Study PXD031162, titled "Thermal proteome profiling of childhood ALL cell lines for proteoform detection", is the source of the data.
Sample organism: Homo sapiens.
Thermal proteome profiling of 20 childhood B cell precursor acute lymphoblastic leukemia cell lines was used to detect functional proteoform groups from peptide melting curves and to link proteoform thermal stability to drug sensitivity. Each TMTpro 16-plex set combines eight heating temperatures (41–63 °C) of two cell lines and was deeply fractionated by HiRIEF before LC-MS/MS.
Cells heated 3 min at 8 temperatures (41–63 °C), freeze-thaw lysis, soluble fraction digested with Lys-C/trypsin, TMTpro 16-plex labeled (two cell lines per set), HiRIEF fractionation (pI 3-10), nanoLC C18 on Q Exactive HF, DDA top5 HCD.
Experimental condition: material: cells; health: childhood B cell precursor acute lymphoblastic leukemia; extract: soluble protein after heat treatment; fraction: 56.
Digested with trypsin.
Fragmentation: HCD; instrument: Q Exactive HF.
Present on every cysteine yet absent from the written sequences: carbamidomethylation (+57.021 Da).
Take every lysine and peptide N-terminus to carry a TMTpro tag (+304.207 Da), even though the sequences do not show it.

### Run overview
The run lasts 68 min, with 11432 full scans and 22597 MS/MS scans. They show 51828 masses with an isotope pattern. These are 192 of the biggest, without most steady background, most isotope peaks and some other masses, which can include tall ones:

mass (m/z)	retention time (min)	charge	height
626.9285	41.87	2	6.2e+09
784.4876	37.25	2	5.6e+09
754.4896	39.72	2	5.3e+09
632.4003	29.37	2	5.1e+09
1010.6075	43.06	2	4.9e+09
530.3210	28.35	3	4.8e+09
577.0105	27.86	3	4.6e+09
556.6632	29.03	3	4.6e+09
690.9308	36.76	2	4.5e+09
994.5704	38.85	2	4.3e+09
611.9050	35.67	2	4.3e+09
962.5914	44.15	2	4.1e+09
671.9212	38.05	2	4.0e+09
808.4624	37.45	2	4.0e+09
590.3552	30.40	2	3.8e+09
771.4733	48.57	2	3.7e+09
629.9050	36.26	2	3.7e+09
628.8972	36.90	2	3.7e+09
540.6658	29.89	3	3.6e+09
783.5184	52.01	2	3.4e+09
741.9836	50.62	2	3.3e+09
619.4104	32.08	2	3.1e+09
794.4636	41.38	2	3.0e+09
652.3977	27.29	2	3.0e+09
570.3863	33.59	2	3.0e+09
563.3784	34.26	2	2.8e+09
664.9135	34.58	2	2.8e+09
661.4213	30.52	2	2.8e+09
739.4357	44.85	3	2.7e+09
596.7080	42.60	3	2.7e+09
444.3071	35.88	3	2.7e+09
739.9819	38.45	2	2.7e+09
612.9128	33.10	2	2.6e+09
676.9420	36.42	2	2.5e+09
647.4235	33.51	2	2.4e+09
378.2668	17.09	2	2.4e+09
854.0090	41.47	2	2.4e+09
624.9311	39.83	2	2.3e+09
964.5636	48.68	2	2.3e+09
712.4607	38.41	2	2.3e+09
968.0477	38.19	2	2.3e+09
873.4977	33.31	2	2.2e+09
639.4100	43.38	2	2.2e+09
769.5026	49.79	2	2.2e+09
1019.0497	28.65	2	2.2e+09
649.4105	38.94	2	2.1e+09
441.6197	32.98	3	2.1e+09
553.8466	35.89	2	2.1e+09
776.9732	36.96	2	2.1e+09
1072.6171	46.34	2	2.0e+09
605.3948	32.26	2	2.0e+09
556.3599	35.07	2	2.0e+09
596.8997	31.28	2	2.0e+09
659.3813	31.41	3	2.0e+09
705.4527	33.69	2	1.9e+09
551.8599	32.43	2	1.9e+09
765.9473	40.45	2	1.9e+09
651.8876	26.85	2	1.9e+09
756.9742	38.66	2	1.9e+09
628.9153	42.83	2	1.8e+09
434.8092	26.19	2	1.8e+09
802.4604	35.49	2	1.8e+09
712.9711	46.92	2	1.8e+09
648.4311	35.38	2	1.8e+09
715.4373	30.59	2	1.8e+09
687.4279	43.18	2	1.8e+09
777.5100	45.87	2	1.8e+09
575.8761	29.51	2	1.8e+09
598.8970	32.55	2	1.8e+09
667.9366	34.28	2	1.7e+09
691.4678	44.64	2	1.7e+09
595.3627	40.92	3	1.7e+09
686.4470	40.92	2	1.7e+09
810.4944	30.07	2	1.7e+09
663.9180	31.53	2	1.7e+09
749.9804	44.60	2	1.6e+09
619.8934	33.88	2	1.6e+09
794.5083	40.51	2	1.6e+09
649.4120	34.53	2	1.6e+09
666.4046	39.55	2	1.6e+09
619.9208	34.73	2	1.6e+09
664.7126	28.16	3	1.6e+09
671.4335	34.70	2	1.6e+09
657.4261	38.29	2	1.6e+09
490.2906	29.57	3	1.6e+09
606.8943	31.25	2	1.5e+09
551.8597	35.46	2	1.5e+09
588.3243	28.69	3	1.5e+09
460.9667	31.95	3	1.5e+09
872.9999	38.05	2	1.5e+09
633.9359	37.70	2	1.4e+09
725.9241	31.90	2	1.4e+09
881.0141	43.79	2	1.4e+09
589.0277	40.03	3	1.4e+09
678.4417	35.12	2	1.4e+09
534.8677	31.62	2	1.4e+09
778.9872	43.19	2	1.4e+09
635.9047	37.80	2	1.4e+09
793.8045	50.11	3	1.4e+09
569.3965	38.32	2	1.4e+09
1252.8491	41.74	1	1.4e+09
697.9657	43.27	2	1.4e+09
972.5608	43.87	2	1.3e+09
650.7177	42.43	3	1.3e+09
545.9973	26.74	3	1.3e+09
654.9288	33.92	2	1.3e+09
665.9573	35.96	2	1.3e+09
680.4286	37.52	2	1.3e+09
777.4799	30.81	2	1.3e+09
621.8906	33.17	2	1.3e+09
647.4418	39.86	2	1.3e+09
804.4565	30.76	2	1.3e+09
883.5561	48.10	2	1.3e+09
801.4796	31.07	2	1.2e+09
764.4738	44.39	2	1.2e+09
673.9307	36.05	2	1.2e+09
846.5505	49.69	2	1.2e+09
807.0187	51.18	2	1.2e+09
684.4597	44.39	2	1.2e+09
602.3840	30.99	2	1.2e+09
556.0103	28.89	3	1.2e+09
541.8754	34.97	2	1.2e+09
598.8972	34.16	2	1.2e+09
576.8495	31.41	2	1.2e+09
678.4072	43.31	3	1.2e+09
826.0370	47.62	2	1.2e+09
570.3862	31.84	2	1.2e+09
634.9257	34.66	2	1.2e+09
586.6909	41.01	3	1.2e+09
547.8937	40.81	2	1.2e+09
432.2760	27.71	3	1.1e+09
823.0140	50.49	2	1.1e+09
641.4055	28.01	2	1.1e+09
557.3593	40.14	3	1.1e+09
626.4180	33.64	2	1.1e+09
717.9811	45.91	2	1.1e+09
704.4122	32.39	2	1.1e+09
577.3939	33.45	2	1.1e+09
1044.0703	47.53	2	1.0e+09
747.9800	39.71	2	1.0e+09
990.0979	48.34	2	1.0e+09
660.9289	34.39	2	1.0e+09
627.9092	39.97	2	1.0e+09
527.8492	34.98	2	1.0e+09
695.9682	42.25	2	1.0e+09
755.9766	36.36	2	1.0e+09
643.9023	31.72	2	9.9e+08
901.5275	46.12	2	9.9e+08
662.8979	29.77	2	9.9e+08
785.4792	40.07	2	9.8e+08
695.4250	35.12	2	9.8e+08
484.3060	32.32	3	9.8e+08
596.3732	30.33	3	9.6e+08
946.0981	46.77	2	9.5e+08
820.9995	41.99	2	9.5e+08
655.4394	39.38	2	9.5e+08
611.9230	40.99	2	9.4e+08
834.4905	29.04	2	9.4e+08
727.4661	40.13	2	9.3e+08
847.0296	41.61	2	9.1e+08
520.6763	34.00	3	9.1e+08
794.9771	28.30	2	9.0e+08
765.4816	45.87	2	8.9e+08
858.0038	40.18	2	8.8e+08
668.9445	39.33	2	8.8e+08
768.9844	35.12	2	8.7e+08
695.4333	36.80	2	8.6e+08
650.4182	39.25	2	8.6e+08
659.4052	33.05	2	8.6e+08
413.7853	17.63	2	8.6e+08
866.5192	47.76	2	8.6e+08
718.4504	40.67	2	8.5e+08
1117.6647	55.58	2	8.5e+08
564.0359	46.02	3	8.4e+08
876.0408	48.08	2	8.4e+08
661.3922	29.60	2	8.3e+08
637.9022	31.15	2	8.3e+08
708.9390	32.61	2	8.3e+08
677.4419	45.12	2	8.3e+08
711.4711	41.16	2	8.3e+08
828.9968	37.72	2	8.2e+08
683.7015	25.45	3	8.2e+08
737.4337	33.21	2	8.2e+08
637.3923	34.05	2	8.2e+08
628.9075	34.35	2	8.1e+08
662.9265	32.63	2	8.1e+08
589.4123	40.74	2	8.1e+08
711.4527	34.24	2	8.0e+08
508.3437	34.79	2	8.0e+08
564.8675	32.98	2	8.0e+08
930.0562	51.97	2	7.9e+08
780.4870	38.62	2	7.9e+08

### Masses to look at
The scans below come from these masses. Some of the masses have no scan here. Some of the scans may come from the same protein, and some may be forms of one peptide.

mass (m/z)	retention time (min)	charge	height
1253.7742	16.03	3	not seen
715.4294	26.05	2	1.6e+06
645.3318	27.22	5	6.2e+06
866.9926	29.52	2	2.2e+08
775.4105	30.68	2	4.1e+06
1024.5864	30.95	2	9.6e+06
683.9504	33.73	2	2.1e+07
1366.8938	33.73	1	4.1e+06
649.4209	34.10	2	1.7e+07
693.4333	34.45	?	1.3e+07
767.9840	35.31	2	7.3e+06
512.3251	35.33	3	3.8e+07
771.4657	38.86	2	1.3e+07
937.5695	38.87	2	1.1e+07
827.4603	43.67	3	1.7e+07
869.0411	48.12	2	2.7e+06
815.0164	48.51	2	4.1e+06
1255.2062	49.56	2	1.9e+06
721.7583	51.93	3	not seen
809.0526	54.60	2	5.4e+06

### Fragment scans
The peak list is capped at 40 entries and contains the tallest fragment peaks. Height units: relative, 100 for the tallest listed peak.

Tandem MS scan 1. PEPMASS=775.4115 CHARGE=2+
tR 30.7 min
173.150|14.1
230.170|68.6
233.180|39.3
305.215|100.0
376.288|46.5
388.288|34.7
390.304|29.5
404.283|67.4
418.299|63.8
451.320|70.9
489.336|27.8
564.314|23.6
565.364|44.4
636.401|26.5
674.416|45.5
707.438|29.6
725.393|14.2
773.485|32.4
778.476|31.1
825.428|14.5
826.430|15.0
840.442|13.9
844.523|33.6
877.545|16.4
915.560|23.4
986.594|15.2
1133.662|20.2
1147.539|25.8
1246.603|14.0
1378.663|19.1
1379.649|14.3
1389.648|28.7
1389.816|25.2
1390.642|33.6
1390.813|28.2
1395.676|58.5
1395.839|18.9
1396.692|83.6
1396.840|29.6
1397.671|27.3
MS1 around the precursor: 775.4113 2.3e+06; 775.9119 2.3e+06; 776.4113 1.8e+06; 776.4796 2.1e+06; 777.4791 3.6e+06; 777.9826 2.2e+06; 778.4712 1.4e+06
Peptide: VCFNCNK
P(correct): 99%
Also possible: none
From: Zinc finger FYVE domain-containing protein 1 (ZFYVE1, Q9HBF4)
Fragment annotation: 451.320: y1, 565.364: y2, 725.393: y3, 404.283: b1, 564.314: b2, 825.428: b4, 376.288: a1, 305.215: intact tag, 826.430: b4 iso1
Further peaks fit a co-eluting peptide: IAGQVAAANK/2 at m/z 775.98, with 489.336: b2, 636.401: y3, 674.416: b4, 707.438: y4, 773.485: b5, 778.476: y5, 844.523: b6, 877.545: y6, 915.560: b7, 986.594: b8, 1133.662: y9

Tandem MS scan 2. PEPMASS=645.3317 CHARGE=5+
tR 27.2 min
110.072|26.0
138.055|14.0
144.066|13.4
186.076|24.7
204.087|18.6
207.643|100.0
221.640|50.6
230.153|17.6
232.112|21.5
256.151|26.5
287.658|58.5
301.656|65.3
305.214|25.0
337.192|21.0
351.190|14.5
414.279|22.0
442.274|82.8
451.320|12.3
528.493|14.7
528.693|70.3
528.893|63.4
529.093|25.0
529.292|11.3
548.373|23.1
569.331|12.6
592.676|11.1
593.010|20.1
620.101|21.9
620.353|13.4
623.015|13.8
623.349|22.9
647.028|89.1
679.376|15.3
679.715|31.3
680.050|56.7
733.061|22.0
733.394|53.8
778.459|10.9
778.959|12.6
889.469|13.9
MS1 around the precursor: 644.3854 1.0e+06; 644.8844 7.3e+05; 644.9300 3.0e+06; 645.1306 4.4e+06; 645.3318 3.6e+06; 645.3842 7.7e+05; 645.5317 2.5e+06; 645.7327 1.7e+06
Peptide: no reliable match

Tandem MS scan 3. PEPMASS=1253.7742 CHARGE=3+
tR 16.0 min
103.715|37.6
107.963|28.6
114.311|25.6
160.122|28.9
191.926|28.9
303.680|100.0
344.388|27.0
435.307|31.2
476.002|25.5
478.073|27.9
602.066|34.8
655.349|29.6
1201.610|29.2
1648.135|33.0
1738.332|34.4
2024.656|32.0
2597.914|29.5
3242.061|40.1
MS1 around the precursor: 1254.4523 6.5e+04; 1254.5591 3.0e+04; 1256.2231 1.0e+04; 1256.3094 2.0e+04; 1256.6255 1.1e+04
Peptide: no confident match

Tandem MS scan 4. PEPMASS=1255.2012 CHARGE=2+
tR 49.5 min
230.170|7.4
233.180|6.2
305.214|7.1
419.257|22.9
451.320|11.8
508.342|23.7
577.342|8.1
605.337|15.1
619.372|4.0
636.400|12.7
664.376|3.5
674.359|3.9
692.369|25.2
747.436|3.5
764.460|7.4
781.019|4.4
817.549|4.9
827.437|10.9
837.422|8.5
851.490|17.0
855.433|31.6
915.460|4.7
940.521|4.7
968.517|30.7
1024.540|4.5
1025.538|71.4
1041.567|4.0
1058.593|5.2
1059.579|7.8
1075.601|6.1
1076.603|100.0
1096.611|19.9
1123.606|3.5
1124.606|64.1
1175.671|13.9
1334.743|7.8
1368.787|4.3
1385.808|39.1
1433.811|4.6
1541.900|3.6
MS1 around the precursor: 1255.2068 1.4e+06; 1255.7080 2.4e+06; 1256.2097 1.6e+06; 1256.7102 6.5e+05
Peptide: NWSYLGVPIVPQSQQGK
P(correct): 90%
Also possible: none
From: Syntaxin-binding protein 3 (STXBP3, O00186)
Fragment annotation: 451.320: y1, 508.342: y2, 636.400: y3, 764.460: y4, 851.490: y5, 1076.603: y7, 1175.671: y8, 1385.808: y10, 1541.900: y12, 419.257: b1, 605.337: b2, 692.369: b3, 855.433: b4, 968.517: b5, 1025.538: b6, 1124.606: b7, 1334.743: b9, 1433.811: b10, 619.372: y3-NH3, 747.436: y4-NH3, 1058.593: y7-H2O, 1059.579: y7-NH3, 1368.787: y10-NH3, 674.359: b3-H2O, 837.422: b4-H2O, 577.342: a2, 664.376: a3, 827.437: a4, 940.521: a5, 1096.611: a7, 305.214: intact tag

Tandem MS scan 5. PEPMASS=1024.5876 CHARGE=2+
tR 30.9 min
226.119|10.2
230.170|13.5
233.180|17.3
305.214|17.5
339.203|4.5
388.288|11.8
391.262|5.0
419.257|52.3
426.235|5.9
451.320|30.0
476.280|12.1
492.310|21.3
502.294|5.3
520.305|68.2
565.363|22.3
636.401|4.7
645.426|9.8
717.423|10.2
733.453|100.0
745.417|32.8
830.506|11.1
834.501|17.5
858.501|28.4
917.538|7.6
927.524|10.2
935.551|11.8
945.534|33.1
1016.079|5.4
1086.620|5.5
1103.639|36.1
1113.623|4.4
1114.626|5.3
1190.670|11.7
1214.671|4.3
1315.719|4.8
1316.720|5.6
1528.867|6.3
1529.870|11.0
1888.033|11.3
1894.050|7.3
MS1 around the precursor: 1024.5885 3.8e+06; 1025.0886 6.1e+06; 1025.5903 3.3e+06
Peptide: NTPQLSPATTPANK
P(correct): 99%
Also possible: none
From: GTPase-activating protein and VPS9 domain-containing protein 1 (GAPVD1, Q14C86)
Fragment annotation: 451.320: y1, 565.363: y2, 636.401: y3, 733.453: y4, 834.501: y5, 935.551: y6, 1103.639: y8, 1190.670: y9, 1528.867: y12, 419.257: b1, 520.305: b2, 745.417: b4, 858.501: b5, 945.534: b6, 1113.623: b8, 1214.671: b9, 1315.719: b10, 917.538: y6-H2O, 1086.620: y8-NH3, 502.294: b2-H2O, 927.524: b6-H2O, 391.262: a1, 492.310: a2, 717.423: a4, 830.506: a5, 1016.079: parent-NH3++, 226.119: int. PQ, 339.203: int. PQL, 426.235: int. PQLS, 305.214: intact tag, 1114.626: b8 iso1, 1316.720: b10 iso1, 1529.870: y12 iso1

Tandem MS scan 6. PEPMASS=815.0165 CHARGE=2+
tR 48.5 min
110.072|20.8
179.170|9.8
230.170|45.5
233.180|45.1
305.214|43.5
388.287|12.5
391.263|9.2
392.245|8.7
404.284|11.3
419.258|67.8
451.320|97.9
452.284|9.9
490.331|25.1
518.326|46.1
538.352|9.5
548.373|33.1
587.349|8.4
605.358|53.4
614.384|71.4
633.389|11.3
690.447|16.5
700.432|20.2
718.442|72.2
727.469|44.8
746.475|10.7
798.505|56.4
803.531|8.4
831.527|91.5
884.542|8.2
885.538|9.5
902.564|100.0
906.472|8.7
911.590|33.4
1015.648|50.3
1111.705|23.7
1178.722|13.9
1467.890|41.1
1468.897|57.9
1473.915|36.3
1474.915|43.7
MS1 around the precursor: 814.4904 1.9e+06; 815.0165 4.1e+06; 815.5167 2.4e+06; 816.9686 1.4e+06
Peptide: NVSLLALYK
P(correct): 99%
Also possible: none
From: Small ribosomal subunit protein uS12 (RPS23, P62266)
Fragment annotation: 451.320: y1, 614.384: y2, 727.469: y3, 798.505: y4, 911.590: y5, 1111.705: y7, 419.258: b1, 518.326: b2, 605.358: b3, 718.442: b4, 831.527: b5, 902.564: b6, 1015.648: b7, 1178.722: b8, 587.349: b3-H2O, 700.432: b4-H2O, 885.538: b6-NH3, 391.263: a1, 490.331: a2, 690.447: a4, 803.531: a5, 305.214: intact tag

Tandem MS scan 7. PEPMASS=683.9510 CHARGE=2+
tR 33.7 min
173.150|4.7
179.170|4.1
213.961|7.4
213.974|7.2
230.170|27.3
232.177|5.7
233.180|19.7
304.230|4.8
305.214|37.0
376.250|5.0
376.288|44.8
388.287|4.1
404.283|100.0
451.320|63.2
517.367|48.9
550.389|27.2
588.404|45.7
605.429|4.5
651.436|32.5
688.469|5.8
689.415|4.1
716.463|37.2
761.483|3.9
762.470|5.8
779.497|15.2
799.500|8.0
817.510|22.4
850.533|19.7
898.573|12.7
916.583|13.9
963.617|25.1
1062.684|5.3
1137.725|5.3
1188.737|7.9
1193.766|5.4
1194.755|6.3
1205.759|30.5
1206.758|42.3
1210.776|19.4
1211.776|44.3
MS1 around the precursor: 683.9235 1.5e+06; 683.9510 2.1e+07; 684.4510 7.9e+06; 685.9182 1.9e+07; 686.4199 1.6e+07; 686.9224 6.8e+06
Peptide: VLAQTVK
P(correct): 99%
Also possible: none
From: T-complex protein 1 subunit beta (CCT2, P78371)
Fragment annotation: 451.320: y1, 550.389: y2, 651.436: y3, 779.497: y4, 850.533: y5, 963.617: y6, 404.283: b1, 517.367: b2, 588.404: b3, 716.463: b4, 817.510: b5, 916.583: b6, 761.483: y4-H2O, 762.470: y4-NH3, 799.500: b5-H2O, 898.573: b6-H2O, 376.288: a1, 688.469: a4, 305.214: intact tag

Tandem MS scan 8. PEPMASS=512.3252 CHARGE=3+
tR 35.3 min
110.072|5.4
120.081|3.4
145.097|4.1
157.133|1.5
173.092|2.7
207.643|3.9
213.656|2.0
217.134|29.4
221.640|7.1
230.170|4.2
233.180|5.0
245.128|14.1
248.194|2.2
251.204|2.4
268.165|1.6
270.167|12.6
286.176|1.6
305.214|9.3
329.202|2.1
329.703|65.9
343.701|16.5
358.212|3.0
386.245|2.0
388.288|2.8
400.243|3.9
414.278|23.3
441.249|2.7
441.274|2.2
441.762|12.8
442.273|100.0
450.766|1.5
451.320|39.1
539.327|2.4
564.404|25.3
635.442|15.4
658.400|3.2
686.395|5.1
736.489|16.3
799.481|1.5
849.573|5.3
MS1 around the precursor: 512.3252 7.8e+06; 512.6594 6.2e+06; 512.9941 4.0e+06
Peptide: HPFLTALK
P(correct): 99%
Also possible: none
From: RAC-beta serine/threonine-protein kinase (AKT2, P31751) (or a close relative)
Fragment annotation: 451.320: y1, 564.404: y2, 635.442: y3, 736.489: y4, 849.573: y5, 442.273: b1, 221.640: b1++, 539.327: b2, 270.167: b2++, 686.395: b3, 343.701: b3++, 799.481: b4, 400.243: b4++, 450.766: b5++, 441.762: b5-H2O++, 414.278: a1, 658.400: a3, 145.097: int. TA-CO, 173.092: int. TA, 217.134: int. PF-CO, 245.128: int. PF, 268.165: int. LTA-H2O, 286.176: int. LTA, 358.212: int. PFL, 110.072: imm(H), 120.081: imm(F), 305.214: intact tag

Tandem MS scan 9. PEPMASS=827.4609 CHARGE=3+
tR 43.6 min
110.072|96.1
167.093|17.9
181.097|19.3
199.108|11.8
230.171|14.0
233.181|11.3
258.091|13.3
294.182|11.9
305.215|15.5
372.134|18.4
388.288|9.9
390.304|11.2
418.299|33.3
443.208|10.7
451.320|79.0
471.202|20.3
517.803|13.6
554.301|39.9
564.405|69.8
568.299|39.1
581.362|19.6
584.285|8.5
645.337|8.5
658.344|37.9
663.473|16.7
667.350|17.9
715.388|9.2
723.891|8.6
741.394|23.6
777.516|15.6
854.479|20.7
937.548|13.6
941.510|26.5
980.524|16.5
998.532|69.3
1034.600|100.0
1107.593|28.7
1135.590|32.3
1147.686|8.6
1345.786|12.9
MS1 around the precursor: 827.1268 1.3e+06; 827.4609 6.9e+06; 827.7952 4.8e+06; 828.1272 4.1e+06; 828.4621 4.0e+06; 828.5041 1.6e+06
Peptide: LYCLSGHPTLPCNVLK
P(correct): 99%
Also possible: none
From: Integrator complex subunit 9 (INTS9, Q9NV88)
Fragment annotation: 451.320: y1, 564.405: y2, 663.473: y3, 777.516: y4, 937.548: y5, 1034.600: y6, 517.803: y6++, 1147.686: y7, 1345.786: y9, 418.299: b1, 581.362: b2, 741.394: b3, 854.479: b4, 941.510: b5, 998.532: b6, 1135.590: b7, 568.299: b7++, 667.350: b9++, 723.891: b10++, 980.524: b6-H2O, 658.344: b9-H2O++, 390.304: a1, 1107.593: a7, 181.097: int. PT-H2O, 199.108: int. PT, 258.091: int. PC, 372.134: int. PCN, 471.202: int. PCNV, 584.285: int. PCNVL, 110.072: imm(H), 305.215: intact tag

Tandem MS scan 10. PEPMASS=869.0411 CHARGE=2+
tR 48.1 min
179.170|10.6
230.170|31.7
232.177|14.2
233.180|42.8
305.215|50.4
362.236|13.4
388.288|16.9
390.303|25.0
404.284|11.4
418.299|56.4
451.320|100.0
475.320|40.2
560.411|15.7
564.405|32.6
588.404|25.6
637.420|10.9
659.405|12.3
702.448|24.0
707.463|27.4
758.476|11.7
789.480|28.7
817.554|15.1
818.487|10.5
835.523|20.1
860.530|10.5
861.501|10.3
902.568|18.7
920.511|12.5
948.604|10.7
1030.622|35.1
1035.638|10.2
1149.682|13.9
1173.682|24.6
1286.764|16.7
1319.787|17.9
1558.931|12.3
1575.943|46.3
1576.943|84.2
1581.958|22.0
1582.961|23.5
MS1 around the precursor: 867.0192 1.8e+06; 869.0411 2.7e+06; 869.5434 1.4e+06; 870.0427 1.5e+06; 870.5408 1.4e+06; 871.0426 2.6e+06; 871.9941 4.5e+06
Peptide: LGINSLQE(me)LK
P(correct): 90%
Also possible: none
From: Tumor protein D52 (TPD52, P55327)
Fragment annotation: 451.320: y1, 564.405: y2, 707.463: y3, 835.523: y4, 948.604: y5, 1035.638: y6, 1149.682: y7, 1319.787: y9, 418.299: b1, 475.320: b2, 588.404: b3, 702.448: b4, 789.480: b5, 902.568: b6, 1030.622: b7, 1173.682: b8, 1286.764: b9, 390.303: a1, 560.411: a3, 860.530: parent-NH3++, 305.215: intact tag

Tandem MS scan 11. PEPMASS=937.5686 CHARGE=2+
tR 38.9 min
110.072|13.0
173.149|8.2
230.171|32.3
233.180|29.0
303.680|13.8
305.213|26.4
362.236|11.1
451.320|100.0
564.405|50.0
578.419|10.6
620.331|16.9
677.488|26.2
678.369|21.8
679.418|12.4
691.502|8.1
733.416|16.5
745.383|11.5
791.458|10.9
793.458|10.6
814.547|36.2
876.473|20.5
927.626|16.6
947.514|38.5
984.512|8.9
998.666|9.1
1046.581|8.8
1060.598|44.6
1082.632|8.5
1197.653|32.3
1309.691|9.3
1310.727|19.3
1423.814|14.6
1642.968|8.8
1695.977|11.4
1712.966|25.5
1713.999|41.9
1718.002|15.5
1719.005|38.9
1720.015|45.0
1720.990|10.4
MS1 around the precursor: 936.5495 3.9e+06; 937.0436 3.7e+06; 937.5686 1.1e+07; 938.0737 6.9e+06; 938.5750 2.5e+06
Peptide: GSGNLE(me)AIHIIK
P(correct): 90%
Also possible: none
From: T-complex protein 1 subunit beta (CCT2, P78371)
Fragment annotation: 451.320: y1, 564.405: y2, 677.488: y3, 814.547: y4, 927.626: y5, 998.666: y6, 362.236: b1, 620.331: b4, 733.416: b5, 876.473: b6, 947.514: b7, 1060.598: b8, 1197.653: b9, 1310.727: b10, 1423.814: b11, 110.072: imm(H), 305.213: intact tag

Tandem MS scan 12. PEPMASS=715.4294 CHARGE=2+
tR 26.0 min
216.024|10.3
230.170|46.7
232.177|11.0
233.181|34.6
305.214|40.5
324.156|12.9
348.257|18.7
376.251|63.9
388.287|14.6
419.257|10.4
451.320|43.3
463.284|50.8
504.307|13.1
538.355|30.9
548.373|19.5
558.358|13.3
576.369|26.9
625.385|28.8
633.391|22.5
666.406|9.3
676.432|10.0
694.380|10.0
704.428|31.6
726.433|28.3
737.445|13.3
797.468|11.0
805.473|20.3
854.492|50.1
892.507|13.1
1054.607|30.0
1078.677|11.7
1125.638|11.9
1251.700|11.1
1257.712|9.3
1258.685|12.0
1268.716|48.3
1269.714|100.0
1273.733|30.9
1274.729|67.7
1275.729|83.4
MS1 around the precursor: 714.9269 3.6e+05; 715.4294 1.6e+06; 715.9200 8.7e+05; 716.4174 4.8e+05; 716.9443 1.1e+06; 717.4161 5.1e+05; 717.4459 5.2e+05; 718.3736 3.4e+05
Peptide: ASIGATSSK
P(correct): 99%
Also possible: none
From: Citramalyl-CoA lyase, mitochondrial (CLYBL, Q8N0X4)
Fragment annotation: 451.320: y1, 538.355: y2, 625.385: y3, 726.433: y4, 797.468: y5, 854.492: y6, 1054.607: y8, 376.251: b1, 463.284: b2, 576.369: b3, 633.391: b4, 704.428: b5, 805.473: b6, 892.507: b7, 558.358: b3-H2O, 348.257: a1, 548.373: a3, 676.432: a5, 305.214: intact tag

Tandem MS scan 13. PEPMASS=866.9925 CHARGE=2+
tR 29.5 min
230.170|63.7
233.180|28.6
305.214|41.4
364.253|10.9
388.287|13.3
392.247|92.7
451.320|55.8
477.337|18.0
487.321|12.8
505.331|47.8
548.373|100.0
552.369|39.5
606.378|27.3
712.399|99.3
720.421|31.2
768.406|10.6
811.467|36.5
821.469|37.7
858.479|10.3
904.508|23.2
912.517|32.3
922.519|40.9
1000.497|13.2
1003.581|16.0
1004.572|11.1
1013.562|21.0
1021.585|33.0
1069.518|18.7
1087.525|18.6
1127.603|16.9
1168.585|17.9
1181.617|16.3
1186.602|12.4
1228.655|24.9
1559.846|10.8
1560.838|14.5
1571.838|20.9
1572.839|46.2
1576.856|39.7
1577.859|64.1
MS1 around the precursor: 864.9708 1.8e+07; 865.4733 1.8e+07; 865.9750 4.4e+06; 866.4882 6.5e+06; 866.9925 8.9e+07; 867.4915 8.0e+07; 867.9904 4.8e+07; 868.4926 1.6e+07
Peptide: SITNTTVCTK
P(correct): 99%
Also possible: none
From: Splicing factor 1 (SF1, Q15637)
Fragment annotation: 451.320: y1, 552.369: y2, 712.399: y3, 811.467: y4, 912.517: y5, 1013.562: y6, 1127.603: y7, 1228.655: y8, 392.247: b1, 505.331: b2, 606.378: b3, 720.421: b4, 821.469: b5, 922.519: b6, 1021.585: b7, 1181.617: b8, 487.321: b2-H2O, 904.508: b6-H2O, 1003.581: b7-H2O, 364.253: a1, 477.337: a2, 858.479: parent-NH3++, 305.214: intact tag

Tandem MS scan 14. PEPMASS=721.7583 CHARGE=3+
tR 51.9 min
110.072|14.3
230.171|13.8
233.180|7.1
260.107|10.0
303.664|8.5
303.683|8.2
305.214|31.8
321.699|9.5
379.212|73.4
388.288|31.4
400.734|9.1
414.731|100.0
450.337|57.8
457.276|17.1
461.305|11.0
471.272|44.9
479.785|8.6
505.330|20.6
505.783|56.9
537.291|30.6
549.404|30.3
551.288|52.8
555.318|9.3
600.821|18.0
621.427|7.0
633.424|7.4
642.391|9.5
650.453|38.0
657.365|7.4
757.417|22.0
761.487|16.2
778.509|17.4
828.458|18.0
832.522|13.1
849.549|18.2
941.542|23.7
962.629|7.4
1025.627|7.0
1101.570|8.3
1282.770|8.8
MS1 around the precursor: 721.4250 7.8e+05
Peptide: SLHDALCVLAQTVK
P(correct): 90%
Also possible: none
From: T-complex protein 1 subunit beta (CCT2, P78371)
Fragment annotation: 505.330: b2, 642.391: b3, 321.699: b3++, 757.417: b4, 379.212: b4++, 828.458: b5, 414.731: b5++, 941.542: b6, 471.272: b6++, 1101.570: b7, 551.288: b7++, 600.821: b8++, 657.365: b9++, 633.424: y3-H2O, 761.487: y4-H2O, 832.522: y5-H2O, 260.107: int. CV, 110.072: imm(H), 305.214: intact tag

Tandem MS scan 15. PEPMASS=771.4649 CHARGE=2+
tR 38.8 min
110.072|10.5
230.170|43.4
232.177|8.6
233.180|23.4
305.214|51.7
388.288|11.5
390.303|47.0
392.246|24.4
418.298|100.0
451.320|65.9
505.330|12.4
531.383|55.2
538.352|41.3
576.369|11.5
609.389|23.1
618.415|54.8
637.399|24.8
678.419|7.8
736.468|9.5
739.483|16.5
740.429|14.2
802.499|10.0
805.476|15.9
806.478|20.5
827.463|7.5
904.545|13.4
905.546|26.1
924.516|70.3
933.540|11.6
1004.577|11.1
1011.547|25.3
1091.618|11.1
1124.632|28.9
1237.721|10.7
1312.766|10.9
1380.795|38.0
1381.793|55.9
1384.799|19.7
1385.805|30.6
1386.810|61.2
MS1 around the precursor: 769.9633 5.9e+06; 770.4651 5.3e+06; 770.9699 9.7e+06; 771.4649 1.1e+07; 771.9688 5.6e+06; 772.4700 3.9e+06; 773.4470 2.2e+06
Peptide: ILSPSMASK
P(correct): 99%
Also possible: none
From: Transforming acidic coiled-coil-containing protein 3 (TACC3, Q9Y6A5)
Fragment annotation: 451.320: y1, 538.352: y2, 609.389: y3, 740.429: y4, 827.463: y5, 924.516: y6, 1011.547: y7, 1124.632: y8, 418.298: b1, 531.383: b2, 618.415: b3, 802.499: b5, 933.540: b6, 1004.577: b7, 1091.618: b8, 390.303: a1, 905.546: a6, 305.214: intact tag

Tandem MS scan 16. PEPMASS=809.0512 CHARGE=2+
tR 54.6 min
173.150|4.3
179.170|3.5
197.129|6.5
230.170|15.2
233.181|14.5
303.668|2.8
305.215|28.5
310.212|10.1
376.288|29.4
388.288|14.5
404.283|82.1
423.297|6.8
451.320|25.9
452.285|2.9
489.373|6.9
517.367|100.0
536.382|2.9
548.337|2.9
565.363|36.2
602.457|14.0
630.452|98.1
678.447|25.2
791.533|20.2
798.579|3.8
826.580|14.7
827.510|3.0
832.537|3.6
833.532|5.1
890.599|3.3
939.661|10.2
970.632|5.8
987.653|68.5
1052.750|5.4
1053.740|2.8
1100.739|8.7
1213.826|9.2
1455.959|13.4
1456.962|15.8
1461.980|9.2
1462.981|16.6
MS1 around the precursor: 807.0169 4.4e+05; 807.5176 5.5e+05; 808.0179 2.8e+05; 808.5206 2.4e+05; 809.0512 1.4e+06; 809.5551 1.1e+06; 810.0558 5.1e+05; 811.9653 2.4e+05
Peptide: VLLPVLLNK
P(correct): 99%
Also possible: none
From: Syntaxin-binding protein 3 (STXBP3, O00186)
Fragment annotation: 451.320: y1, 565.363: y2, 678.447: y3, 791.533: y4, 890.599: y5, 987.653: y6, 1100.739: y7, 1213.826: y8, 404.283: b1, 517.367: b2, 630.452: b3, 826.580: b5, 939.661: b6, 1052.750: b7, 548.337: y2-NH3, 970.632: y6-NH3, 376.288: a1, 489.373: a2, 602.457: a3, 798.579: a5, 197.129: int. PV, 310.212: int. LPV, 423.297: int. LLPV, 305.215: intact tag

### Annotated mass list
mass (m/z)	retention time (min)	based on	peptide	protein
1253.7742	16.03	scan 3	unknown	-
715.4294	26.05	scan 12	ASIGATSSK	CLYBL
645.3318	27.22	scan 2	unknown	-
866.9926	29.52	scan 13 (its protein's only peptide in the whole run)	SITNTTVCTK	SF1 (rests on one peptide)
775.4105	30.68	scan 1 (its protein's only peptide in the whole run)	VCFNCNK	ZFYVE1 (rests on one peptide)
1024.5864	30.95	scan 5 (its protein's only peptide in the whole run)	NTPQLSPATTPANK	GAPVD1 (rests on one peptide)
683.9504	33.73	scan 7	VLAQTVK	CCT2
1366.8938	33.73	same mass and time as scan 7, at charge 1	VLAQTVK	CCT2
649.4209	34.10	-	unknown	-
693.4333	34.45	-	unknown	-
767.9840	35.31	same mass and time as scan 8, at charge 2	HPFLTALK	AKT2 (or a close relative)
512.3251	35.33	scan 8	HPFLTALK	AKT2 (or a close relative)
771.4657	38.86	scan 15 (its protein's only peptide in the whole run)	ILSPSMASK	TACC3 (rests on one peptide)
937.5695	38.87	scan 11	GSGNLE(me)AIHIIK	CCT2
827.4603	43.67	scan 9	LYCLSGHPTLPCNVLK	INTS9
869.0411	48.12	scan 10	LGINSLQE(me)LK	TPD52
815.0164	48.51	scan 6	NVSLLALYK	RPS23
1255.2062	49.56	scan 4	NWSYLGVPIVPQSQQGK	STXBP3
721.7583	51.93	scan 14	SLHDALCVLAQTVK	CCT2
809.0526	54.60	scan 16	VLLPVLLNK	STXBP3

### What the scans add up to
- Scans 4 and 16: 2 peptides of Syntaxin-binding protein 3 (STXBP3, O00186). These scans cover residues 389-397 and 441-457 of its 592 residues.
- Scans 7, 11 and 14: 3 peptides of T-complex protein 1 subunit beta (CCT2, P78371). These scans cover residues 192-203 and 389-402 of its 535 residues.